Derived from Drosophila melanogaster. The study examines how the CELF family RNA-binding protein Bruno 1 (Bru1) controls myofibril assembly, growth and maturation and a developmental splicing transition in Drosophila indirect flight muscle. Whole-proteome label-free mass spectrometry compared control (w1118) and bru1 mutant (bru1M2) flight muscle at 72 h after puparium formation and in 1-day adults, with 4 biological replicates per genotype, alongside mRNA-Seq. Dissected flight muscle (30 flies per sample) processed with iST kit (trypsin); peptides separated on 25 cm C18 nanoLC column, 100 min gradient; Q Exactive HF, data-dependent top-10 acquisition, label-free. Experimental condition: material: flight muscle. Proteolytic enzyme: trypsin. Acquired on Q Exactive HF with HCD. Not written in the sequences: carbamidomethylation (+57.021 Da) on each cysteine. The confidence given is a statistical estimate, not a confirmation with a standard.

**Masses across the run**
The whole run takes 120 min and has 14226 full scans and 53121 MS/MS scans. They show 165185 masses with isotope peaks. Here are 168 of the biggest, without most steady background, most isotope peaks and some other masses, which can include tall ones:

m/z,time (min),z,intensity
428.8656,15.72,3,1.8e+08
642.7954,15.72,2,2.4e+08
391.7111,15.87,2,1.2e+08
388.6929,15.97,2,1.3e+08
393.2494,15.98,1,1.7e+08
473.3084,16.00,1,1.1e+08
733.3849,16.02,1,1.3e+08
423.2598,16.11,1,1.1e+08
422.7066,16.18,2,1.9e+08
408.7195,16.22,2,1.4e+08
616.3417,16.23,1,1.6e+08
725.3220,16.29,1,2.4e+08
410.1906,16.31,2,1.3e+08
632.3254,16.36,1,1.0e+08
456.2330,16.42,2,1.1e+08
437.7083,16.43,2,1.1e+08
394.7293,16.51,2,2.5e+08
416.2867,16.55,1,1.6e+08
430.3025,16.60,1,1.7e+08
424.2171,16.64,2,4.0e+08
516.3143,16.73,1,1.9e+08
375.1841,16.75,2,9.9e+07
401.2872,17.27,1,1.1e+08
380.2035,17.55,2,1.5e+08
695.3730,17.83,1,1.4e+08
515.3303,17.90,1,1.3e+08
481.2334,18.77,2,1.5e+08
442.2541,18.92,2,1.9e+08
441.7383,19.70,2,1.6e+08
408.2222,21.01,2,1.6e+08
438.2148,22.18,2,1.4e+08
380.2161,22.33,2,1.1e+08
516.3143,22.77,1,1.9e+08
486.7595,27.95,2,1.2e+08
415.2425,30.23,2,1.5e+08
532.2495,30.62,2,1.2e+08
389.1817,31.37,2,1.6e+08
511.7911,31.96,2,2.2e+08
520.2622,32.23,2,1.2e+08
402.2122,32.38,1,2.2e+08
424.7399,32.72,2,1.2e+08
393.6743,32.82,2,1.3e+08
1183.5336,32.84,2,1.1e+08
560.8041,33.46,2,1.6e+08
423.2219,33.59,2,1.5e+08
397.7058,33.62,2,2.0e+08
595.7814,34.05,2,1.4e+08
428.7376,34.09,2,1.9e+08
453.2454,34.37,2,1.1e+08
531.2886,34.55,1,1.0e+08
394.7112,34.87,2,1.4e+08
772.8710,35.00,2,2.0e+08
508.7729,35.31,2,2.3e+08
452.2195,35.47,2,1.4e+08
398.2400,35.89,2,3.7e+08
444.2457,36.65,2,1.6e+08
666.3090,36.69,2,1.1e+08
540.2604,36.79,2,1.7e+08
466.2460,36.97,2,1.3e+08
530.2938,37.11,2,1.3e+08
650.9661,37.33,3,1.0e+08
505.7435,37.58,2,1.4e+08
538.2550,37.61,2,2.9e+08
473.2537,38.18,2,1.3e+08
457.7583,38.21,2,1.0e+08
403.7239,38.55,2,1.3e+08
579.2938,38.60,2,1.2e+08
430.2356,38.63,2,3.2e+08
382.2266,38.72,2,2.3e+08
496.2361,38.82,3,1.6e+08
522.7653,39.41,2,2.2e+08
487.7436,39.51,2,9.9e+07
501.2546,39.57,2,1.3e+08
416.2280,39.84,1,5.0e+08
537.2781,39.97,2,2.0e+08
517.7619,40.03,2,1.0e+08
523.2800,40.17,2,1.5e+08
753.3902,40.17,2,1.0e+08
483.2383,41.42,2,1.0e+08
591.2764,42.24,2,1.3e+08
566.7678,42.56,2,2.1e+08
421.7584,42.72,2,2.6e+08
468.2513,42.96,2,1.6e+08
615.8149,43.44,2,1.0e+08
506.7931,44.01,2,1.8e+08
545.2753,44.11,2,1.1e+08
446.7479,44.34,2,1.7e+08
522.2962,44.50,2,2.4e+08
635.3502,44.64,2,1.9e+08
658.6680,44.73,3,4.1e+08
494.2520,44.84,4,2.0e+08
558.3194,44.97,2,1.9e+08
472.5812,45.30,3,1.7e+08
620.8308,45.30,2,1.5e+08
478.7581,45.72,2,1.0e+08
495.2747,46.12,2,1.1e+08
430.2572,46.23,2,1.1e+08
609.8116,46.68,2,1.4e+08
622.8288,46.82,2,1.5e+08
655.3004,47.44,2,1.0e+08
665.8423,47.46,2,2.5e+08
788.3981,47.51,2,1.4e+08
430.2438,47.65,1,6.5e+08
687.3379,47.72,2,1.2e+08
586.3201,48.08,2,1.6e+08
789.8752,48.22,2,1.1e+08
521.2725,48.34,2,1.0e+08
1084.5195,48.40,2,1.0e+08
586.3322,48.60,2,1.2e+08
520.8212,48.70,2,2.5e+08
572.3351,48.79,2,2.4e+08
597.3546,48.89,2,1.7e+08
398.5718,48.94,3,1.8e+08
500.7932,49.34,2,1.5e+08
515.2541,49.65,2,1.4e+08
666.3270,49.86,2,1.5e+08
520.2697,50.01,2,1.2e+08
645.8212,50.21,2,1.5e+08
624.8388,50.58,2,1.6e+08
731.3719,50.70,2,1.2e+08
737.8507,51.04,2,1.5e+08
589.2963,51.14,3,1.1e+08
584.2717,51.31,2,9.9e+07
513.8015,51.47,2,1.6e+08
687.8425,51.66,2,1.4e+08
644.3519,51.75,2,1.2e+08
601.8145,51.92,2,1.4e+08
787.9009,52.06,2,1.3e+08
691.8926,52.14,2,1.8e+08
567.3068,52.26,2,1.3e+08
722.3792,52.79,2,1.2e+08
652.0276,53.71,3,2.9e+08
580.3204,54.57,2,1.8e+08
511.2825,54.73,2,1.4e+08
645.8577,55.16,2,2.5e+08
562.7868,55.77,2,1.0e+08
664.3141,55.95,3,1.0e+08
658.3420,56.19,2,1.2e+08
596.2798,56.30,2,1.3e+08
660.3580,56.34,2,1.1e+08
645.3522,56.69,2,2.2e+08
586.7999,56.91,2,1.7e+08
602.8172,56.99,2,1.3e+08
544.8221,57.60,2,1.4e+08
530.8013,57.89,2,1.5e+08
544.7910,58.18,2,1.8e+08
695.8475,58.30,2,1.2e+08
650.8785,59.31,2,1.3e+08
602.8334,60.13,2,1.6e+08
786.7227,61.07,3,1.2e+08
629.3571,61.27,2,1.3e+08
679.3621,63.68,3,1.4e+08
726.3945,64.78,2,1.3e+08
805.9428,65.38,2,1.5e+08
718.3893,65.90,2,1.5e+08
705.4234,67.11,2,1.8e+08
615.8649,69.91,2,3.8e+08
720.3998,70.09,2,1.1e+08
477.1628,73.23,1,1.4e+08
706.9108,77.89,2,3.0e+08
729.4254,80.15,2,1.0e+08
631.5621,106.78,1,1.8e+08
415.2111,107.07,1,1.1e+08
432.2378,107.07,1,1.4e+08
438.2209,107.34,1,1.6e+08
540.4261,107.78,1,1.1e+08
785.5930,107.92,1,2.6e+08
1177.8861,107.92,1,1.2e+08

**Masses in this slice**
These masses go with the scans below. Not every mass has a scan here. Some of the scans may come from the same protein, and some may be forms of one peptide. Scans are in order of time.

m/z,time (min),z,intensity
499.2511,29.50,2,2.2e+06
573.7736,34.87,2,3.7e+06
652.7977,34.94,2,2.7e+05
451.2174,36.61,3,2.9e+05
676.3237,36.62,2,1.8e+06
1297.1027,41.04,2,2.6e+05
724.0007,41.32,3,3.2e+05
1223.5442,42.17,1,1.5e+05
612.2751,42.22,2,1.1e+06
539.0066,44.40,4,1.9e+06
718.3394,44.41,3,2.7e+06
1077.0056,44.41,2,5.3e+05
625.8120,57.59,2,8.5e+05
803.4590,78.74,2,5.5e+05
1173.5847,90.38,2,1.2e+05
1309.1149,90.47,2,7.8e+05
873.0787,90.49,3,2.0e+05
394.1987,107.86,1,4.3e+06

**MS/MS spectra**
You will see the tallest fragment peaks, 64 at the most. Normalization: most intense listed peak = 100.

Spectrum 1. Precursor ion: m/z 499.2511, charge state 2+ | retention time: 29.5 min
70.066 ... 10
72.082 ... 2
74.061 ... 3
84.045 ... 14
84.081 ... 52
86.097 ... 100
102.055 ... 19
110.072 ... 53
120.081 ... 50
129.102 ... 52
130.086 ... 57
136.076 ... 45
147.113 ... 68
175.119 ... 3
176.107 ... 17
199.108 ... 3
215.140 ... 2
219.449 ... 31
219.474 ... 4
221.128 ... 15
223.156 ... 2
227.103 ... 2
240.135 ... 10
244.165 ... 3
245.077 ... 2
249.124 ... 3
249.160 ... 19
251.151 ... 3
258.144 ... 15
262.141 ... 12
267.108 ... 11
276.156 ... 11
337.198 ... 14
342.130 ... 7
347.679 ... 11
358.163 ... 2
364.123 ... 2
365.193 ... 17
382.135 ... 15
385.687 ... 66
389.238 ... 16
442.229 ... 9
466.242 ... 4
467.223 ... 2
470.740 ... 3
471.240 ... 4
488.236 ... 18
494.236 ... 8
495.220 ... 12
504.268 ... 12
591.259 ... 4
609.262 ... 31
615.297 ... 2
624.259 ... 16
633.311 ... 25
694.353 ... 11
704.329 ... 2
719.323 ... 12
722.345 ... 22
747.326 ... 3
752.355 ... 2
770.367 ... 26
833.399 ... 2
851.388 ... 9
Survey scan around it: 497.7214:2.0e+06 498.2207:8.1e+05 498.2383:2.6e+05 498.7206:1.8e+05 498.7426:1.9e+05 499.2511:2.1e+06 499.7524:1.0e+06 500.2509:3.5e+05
Suggested sequence: GGIHEDLEK
How sure: 99%
Protein: Syndecan (Sdc, P49415)
Fragment annotation:
84.045: imm(E-H2O)
84.081: imm(K-NH3)
86.097: imm(L/I)
102.055: imm(E)
110.072: imm(H)
129.102: y1-H2O
130.086: y1-NH3
147.113: y1
223.156: internal IH-CO
245.077: internal ED
251.151: internal IH
258.144: y2-H2O
267.108: internal HE
276.156: y2
337.198: a4
358.163: internal EDL
364.123: internal HED-H2O
365.193: b4
382.135: internal HED
385.687: y6++
389.238: y3
442.229: y7++
466.242: a5
470.740: y8++
494.236: b5
495.220: internal IHED
504.268: y4
609.262: b6
615.297: y5-H2O
633.311: y5
694.353: a7
704.329: b7-H2O
722.345: b7
752.355: y6-H2O
770.367: y6
851.388: b8

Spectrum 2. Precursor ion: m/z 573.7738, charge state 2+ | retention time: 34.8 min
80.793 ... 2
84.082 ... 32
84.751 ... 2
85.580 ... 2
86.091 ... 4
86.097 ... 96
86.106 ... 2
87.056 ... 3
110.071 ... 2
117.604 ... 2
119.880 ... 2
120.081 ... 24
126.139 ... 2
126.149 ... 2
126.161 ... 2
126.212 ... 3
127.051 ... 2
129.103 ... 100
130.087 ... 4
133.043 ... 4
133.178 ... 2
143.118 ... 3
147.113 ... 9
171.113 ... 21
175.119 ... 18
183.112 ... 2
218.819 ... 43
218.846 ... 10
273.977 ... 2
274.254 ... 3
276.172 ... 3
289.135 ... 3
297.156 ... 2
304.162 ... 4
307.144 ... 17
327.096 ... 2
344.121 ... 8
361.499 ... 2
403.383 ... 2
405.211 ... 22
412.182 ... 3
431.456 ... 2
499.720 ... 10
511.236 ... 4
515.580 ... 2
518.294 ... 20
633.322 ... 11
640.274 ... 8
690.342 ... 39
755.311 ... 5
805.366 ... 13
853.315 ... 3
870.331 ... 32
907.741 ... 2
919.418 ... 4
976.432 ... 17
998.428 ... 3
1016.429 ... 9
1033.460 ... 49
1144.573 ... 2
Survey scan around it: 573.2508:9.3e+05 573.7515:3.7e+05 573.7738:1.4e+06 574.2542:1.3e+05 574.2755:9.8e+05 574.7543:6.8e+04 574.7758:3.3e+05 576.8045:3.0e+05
Suggested sequence: IGGNDGDITER
How sure: 99%
Protein: Syndecan (Sdc, P49415)
Fragment annotation:
86.097: imm(L/I)
87.056: imm(N)
143.118: a2
171.113: b2
175.119: y1
304.162: y2
344.121: internal GGND
405.211: y3
518.294: y4
633.322: y5
690.342: y6
805.366: y7
919.418: y8
976.432: y9
1016.429: y10-NH3
1033.460: y10
Probable co-eluting peptide: FKDDEGFCK [z=2] - y1 147.113, b2 276.172, y2 307.144, y4 511.236, y5 640.274, y7 870.331, y8 998.428

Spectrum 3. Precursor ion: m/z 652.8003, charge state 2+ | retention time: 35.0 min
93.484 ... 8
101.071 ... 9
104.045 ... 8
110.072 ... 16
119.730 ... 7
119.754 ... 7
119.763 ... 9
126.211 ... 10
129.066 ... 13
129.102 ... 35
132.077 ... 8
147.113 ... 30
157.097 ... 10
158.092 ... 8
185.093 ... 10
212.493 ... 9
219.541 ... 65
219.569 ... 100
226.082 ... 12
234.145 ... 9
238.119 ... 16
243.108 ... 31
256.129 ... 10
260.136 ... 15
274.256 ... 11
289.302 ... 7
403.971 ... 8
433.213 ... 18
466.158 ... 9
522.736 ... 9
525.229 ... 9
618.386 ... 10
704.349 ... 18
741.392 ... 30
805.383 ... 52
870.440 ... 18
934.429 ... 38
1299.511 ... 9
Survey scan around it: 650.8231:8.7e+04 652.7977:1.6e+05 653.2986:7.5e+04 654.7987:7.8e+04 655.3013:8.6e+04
Suggested sequence: AGNQETDRPGM(+15.99)L
How sure: 99%
Protein: Phospholipid scramblase (scramb1, Q9VT88)
Fragment annotation:
101.071: a2
129.066: b2
226.082: b3-NH3
243.108: b3
433.213: y4
522.736: y9-H2O++
704.349: y6
741.392: y7-CH4SO
805.383: y7
934.429: y8

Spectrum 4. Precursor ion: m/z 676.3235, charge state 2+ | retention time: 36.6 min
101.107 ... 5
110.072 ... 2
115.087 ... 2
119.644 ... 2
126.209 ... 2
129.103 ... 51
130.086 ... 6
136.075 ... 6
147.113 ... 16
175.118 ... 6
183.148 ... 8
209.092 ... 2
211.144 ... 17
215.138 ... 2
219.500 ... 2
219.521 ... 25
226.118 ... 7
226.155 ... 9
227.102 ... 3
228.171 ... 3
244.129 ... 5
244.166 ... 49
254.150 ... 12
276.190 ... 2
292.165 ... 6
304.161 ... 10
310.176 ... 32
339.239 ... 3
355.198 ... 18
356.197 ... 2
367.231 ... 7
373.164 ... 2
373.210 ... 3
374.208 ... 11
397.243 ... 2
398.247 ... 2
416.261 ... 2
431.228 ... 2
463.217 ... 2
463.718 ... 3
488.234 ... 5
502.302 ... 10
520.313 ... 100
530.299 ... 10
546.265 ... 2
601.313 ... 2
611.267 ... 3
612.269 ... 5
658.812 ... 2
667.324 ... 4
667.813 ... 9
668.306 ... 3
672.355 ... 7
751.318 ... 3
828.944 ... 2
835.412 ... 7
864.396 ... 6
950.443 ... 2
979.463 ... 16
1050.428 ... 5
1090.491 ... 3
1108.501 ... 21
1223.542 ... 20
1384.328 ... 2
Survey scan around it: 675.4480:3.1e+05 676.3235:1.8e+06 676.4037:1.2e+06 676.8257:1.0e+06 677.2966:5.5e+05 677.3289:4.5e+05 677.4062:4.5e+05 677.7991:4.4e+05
Suggested sequence: KDEGSYALDEPK
How sure: 99%
Protein: Syndecan (Sdc, P49415)
Fragment annotation:
101.107: a1
129.103: y1-H2O
130.086: y1-NH3
136.075: imm(Y)
147.113: y1
226.118: b2-H2O
226.155: y2-H2O
227.102: b2-NH3
244.129: b2
244.166: y2
355.198: y3-H2O
373.210: y3
463.217: internal YALD
488.234: y4
601.313: y5
612.269: y11++
667.324: p-H2O++
667.813: p-NH3++
672.355: y6
751.318: b7
835.412: y7
864.396: b8
979.463: y9
1090.491: y10-H2O
1108.501: b10
1223.542: y11

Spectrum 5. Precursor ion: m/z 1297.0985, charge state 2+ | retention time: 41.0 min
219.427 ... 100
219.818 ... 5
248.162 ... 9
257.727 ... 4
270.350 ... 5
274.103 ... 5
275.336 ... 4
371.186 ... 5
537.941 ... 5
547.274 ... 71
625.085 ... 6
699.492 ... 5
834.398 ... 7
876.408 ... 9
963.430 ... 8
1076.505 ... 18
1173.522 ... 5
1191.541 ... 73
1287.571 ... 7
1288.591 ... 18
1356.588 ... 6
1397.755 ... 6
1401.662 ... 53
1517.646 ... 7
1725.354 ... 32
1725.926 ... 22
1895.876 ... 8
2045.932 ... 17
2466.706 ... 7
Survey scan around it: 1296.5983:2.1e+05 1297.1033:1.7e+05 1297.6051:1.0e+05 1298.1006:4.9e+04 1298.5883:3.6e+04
Suggested sequence: GPGAGGSNVHELDPNTNVNSQPSDTK picked at isotope +1
How sure: 90%
Protein: Syndecan (Sdc, P49415)
Fragment annotation:
248.162: y2
547.274: y5
876.408: y8
963.430: b11
1076.505: b12
1173.522: b13-H2O
1191.541: b13
1288.591: b14
1401.662: y13
1895.876: y17
2045.932: b21

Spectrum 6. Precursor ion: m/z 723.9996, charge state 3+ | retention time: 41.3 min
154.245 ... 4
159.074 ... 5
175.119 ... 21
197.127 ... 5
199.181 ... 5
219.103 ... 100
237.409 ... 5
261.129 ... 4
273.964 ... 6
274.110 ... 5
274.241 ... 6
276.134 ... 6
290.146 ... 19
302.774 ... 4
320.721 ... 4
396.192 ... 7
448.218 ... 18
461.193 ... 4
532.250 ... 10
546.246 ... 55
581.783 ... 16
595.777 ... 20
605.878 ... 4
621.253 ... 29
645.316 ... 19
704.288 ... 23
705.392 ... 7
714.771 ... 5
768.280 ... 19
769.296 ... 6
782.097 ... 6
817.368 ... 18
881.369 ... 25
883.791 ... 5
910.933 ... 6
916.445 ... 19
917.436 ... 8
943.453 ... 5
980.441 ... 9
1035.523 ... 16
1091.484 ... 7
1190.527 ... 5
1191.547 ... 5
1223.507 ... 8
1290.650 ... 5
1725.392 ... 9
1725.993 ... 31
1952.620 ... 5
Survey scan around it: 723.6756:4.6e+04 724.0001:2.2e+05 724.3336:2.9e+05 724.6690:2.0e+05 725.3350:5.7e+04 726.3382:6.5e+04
Suggested sequence: GIDHRPN(+0.98)GNEVVIM(+15.99)SEDDR
How sure: 80%
Protein: Syndecan (Sdc, P49415), if the peptide is right
Fragment annotation:
175.119: y1
290.146: y2
396.192: b7++
546.246: b10++
595.777: b11++
621.253: y5
645.316: b12++
704.288: y6-CH4SO
768.280: y6
817.368: y7-CH4SO
881.369: y7
980.441: y8
1091.484: b10
1190.527: y10-H2O

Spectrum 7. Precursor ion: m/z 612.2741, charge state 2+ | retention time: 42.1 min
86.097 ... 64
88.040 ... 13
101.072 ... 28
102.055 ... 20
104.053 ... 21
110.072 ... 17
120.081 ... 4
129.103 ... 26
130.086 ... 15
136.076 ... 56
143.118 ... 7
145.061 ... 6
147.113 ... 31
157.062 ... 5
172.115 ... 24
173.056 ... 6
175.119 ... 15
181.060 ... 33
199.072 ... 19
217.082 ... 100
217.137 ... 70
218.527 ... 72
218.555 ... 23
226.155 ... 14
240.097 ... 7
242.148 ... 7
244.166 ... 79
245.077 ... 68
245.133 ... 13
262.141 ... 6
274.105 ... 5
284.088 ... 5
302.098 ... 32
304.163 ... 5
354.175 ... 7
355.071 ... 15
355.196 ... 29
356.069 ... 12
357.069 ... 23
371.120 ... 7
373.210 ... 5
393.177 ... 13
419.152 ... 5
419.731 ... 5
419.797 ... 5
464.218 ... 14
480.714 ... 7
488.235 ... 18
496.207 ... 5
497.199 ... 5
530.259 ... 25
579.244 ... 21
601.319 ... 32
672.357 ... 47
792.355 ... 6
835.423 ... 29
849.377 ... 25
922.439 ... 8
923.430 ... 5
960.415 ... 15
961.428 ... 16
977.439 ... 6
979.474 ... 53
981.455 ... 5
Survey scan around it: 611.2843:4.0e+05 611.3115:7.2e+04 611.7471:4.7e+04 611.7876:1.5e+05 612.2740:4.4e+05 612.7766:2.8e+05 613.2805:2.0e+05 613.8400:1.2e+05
Relative to scan 4, the neutral mass is about 128.10 Da lighter. The peaks in common include that scan's y1, y2, y3, y4, y5, y6, y7 and y9.
Suggested sequence: DEGSYALDEPK
How sure: 99%
Protein: Syndecan (Sdc, P49415)
Fragment annotation:
86.097: imm(L/I)
88.040: a1
102.055: imm(E)
129.103: y1-H2O
130.086: y1-NH3
136.076: imm(Y)
145.061: internal GS
147.113: y1
217.082: a2
226.155: y2-H2O
244.166: y2
245.077: b2
274.105: a3
284.088: b3-H2O
302.098: b3
355.196: y3-H2O
371.120: b4-H2O
373.210: y3
488.235: y4
601.319: y5
672.357: y6
835.423: y7
979.474: y9

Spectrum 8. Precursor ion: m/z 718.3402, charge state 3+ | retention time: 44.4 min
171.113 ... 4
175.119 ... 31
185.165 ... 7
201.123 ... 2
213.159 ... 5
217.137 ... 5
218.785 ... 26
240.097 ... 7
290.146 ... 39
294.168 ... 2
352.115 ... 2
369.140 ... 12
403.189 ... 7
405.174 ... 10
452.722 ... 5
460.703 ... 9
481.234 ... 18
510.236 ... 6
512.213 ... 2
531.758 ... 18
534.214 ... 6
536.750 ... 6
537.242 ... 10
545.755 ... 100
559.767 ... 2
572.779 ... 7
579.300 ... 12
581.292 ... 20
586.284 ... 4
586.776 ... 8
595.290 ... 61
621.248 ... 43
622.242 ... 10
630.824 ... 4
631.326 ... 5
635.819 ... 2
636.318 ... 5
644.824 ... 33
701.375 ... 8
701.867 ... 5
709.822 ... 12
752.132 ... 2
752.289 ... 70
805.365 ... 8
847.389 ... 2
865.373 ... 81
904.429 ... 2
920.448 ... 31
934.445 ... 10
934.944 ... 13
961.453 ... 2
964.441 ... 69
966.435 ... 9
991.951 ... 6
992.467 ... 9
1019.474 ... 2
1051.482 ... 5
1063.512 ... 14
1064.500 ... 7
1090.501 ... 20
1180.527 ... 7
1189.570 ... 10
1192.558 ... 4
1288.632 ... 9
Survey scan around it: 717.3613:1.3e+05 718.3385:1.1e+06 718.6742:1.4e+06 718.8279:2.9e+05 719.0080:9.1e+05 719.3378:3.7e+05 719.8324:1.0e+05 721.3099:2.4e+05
Suggested sequence: GIDHRPNGNEVVIMSEDDR
How sure: 99%
Protein: Syndecan (Sdc, P49415)
Fragment annotation:
171.113: b2
175.119: y1
185.165: internal VI-CO
213.159: internal VI
290.146: y2
294.168: internal HR
405.174: y3
481.234: b9++
512.213: internal PNGNE
534.214: y4
536.750: b10-H2O++
537.242: b10-NH3++
545.755: b10++
579.300: b5
586.284: b11-H2O++
586.776: b11-NH3++
595.290: b11++
621.248: y5
635.819: b12-H2O++
644.824: b12++
752.289: y6
865.373: y7
934.445: y16++
934.944: y16++ 13C
961.453: b9
964.441: y8
991.951: y17++
1063.512: y9
1090.501: b10
1189.570: b11
1192.558: y10
1288.632: b12

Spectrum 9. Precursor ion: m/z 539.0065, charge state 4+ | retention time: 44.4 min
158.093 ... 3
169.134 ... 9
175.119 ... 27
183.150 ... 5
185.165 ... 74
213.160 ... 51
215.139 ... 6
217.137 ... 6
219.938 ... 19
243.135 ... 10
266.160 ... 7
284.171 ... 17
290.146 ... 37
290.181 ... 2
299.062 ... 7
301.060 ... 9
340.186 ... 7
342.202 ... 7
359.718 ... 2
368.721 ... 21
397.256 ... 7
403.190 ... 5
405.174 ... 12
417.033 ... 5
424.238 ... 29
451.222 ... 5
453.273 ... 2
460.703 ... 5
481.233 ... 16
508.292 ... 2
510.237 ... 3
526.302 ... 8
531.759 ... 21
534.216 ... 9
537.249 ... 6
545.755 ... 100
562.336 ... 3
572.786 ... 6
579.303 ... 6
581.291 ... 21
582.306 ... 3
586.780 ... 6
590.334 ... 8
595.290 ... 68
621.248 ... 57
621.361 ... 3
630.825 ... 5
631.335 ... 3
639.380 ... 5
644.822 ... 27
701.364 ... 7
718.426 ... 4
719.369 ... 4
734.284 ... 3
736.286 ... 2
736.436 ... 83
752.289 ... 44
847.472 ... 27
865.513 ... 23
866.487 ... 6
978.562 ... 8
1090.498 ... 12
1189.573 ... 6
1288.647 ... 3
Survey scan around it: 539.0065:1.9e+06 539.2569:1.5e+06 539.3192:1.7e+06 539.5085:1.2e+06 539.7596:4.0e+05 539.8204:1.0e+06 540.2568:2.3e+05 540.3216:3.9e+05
Same neutral mass as scan 8, in a different charge state and at about the same time. Shared peaks include scan 8's b12, b12++, y1, y2, y3, y4, y5 and y6.
Suggested sequence: GIDHRPNGNEVVIMSEDDR
How sure: 99%
Protein: Syndecan (Sdc, P49415)
Fragment annotation:
158.093: y1-NH3
175.119: y1
290.146: y2
405.174: y3
481.233: b9++
534.216: y4
545.755: b10++
579.303: b5
586.780: b11-NH3++
595.290: b11++
621.248: y5
644.822: b12++
701.364: b13++
734.284: y6-H2O
752.289: y6
1090.498: b10
1189.573: b11
1288.647: b12
Probable co-eluting peptide: VLEPIEIHK [z=2] - b2 213.160, y2 284.171, b3 342.202, y3 397.256, y4 526.302, y5 639.380, y6 736.436, y8 978.562

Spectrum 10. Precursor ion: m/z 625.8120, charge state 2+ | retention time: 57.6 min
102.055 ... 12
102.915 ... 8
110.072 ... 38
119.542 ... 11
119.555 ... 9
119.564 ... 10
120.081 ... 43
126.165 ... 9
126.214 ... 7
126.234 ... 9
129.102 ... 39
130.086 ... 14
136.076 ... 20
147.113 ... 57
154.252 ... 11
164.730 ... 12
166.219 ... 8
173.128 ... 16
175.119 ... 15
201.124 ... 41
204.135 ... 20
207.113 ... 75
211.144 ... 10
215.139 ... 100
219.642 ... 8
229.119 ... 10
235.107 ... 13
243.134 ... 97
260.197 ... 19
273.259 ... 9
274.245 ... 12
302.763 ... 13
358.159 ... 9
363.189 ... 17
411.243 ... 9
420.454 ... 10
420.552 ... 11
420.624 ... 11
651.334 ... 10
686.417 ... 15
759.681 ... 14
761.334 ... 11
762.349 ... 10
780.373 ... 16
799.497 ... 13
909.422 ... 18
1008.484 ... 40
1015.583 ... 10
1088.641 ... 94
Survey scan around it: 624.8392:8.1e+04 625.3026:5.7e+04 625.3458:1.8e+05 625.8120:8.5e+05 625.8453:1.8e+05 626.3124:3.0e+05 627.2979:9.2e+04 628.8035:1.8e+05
Suggested sequence: LEVEEFEDIK
How sure: 99%
Protein: Protein SET (Set, P53997)
Fragment annotation:
102.055: imm(E)
120.081: imm(F)
129.102: y1-H2O
130.086: y1-NH3
147.113: y1
215.139: a2
243.134: b2
260.197: y2
358.159: internal EVE
651.334: y5
780.373: y6
909.422: y7
1008.484: y8

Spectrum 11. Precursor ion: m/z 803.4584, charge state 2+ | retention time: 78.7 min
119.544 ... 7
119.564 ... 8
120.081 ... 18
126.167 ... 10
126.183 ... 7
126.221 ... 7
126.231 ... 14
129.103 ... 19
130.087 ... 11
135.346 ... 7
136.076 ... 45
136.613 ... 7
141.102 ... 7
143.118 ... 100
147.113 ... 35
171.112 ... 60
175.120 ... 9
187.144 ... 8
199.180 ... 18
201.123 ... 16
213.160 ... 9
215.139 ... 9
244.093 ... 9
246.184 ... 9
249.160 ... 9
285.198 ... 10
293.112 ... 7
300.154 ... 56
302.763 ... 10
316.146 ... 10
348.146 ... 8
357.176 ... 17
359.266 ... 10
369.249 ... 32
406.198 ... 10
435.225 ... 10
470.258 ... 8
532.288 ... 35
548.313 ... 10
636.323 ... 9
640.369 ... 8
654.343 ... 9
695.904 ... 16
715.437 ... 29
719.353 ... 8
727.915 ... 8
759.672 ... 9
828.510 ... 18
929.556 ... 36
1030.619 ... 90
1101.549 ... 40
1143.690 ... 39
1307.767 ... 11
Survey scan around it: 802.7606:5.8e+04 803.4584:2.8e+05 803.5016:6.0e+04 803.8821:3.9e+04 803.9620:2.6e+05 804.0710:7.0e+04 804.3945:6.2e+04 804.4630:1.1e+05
Suggested sequence: GLEYLTTIDQLLVK
How sure: 99%
Protein: Phospholipid scramblase (scramb1, Q9VT88)
Fragment annotation:
129.103: y1-H2O
130.087: y1-NH3
136.076: imm(Y)
143.118: a2
147.113: y1
171.112: b2
187.144: internal LT-CO
213.160: internal LV
215.139: internal LT
244.093: internal DQ
246.184: y2
293.112: internal EY
300.154: b3
357.176: internal IDQ
359.266: y3
406.198: internal LEY
470.258: internal IDQL
715.437: y6
828.510: y7
929.556: y8
1030.619: y9
1143.690: y10

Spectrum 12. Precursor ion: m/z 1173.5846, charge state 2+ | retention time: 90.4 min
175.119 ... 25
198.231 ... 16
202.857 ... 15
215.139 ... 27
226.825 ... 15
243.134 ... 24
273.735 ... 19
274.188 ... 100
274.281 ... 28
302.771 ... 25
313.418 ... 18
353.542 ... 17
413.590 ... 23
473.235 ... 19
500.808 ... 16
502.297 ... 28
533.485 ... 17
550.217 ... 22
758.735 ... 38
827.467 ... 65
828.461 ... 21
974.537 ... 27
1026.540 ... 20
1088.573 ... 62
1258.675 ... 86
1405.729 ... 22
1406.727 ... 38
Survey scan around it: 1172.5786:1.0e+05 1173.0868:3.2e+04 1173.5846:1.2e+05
Suggested sequence: EIFTDADFFGINFPLDLDVR picked at isotope +2
How sure: 90%
Protein: Phospholipid scramblase (scramb1, Q9VT88)
Fragment annotation:
175.119: y1
215.139: a2
243.134: b2
274.188: y2
473.235: b4-H2O
502.297: y4
827.467: y7
974.537: y8
1088.573: y9
1258.675: y11
1405.729: y12
1406.727: y12 13C

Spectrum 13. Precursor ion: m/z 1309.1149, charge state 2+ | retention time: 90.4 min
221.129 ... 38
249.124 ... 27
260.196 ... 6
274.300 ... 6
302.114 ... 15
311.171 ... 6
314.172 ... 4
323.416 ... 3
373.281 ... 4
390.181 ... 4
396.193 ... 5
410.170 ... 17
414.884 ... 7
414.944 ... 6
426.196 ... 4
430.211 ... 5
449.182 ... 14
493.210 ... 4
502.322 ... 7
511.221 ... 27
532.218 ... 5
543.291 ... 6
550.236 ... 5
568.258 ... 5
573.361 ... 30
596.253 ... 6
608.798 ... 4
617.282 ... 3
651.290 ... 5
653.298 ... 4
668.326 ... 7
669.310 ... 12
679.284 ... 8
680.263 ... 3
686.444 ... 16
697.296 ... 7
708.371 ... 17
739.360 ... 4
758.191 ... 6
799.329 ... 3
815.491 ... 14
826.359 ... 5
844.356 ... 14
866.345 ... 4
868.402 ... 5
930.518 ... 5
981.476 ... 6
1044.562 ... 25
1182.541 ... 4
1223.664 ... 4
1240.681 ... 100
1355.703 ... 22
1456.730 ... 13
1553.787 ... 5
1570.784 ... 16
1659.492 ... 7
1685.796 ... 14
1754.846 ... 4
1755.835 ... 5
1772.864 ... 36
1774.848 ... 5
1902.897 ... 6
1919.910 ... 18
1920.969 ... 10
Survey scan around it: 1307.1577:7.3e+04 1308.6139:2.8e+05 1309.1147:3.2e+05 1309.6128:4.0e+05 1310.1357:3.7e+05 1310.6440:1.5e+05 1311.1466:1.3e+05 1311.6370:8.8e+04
Suggested sequence: TFFDWFSDNTDPVNDEIAELIK picked at isotope +1
How sure: 99%
Protein: Protein SET (Set, P53997)
Fragment annotation:
221.129: a2
249.124: b2
260.196: y2
302.114: internal DW
311.171: internal PVN
314.172: internal EIA
373.281: y3
396.193: b3
410.170: internal FFD
426.196: internal DPVN
449.182: internal FDW
493.210: b4-H2O
502.322: y4
511.221: b4
573.361: y5
596.253: internal FFDW
668.326: internal PVNDEI
679.284: b5-H2O
686.444: y6
697.296: b5
815.491: y7
826.359: b6-H2O
844.356: b6
930.518: y8
1044.562: y9
1223.664: y11-NH3
1240.681: y11
1355.703: y12
1456.730: y13
1553.787: y14-NH3
1570.784: y14
1685.796: y15
1754.846: y16-H2O
1755.835: y16-NH3
1772.864: y16
1902.897: y17-NH3
1919.910: y17

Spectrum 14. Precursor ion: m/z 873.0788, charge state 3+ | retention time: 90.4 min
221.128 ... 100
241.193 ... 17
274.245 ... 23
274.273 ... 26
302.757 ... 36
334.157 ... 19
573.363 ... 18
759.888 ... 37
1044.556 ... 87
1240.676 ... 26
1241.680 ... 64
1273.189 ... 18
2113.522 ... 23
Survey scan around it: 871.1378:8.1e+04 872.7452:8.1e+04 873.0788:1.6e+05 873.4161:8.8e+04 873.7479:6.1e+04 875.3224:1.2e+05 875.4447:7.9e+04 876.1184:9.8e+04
Suggested sequence: TFFDWFSDNTDPVNDEIAELIK picked at isotope +1
How sure: 60%
Protein: Protein SET (Set, P53997), if the peptide is right
Fragment annotation:
221.128: a2
334.157: internal WF
573.363: y5
1044.556: y9
1240.676: y11
1241.680: y11 13C

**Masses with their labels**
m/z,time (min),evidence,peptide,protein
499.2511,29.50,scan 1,GGIHEDLEK,Sdc
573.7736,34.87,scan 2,IGGNDGDITER,Sdc
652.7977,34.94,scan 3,AGNQETDRPGM(+15.99)L,scramb1
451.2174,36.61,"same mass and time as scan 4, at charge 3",KDEGSYALDEPK,Sdc
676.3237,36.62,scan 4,KDEGSYALDEPK,Sdc
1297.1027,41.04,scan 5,GPGAGGSNVHELDPNTNVNSQPSDTK picked at isotope +1,Sdc
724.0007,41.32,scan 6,GIDHRPN(+0.98)GNEVVIM(+15.99)SEDDR (uncertain),"Sdc, if the peptide is right"
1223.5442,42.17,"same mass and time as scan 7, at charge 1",DEGSYALDEPK,Sdc
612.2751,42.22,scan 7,DEGSYALDEPK,Sdc
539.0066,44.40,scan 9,GIDHRPNGNEVVIMSEDDR,Sdc
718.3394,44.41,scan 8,GIDHRPNGNEVVIMSEDDR,Sdc
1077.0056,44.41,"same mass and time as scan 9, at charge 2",GIDHRPNGNEVVIMSEDDR,Sdc
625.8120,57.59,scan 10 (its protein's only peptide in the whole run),LEVEEFEDIK,Set (rests on one peptide)
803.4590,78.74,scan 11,GLEYLTTIDQLLVK,scramb1
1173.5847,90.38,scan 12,EIFTDADFFGINFPLDLDVR picked at isotope +2,scramb1
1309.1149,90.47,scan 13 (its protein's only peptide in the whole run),TFFDWFSDNTDPVNDEIAELIK picked at isotope +1,Set (rests on one peptide)
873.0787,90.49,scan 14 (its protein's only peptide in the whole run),TFFDWFSDNTDPVNDEIAELIK picked at isotope +1 (uncertain),"Set, if the peptide is right (rests on one peptide)"
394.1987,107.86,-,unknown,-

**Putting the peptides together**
- Scans 1, 2, 4, 5, 7, 8 and 9: 6 peptides of Syndecan (Sdc, P49415). These scans cover residues 66-74, 275-330 and 369-380 of its 399 residues. Scan 6 may belong here too.
- Scans 3, 11 and 12: 3 peptides of Phospholipid scramblase (scramb1, Q9VT88). These scans cover residues 196-209, 366-385 and 405-416 of its 416 residues.
- Scans 10 and 13: 2 peptides of Protein SET (Set, P53997). These scans cover residues 111-120 and 194-215 of its 269 residues. Scan 14 may belong here too.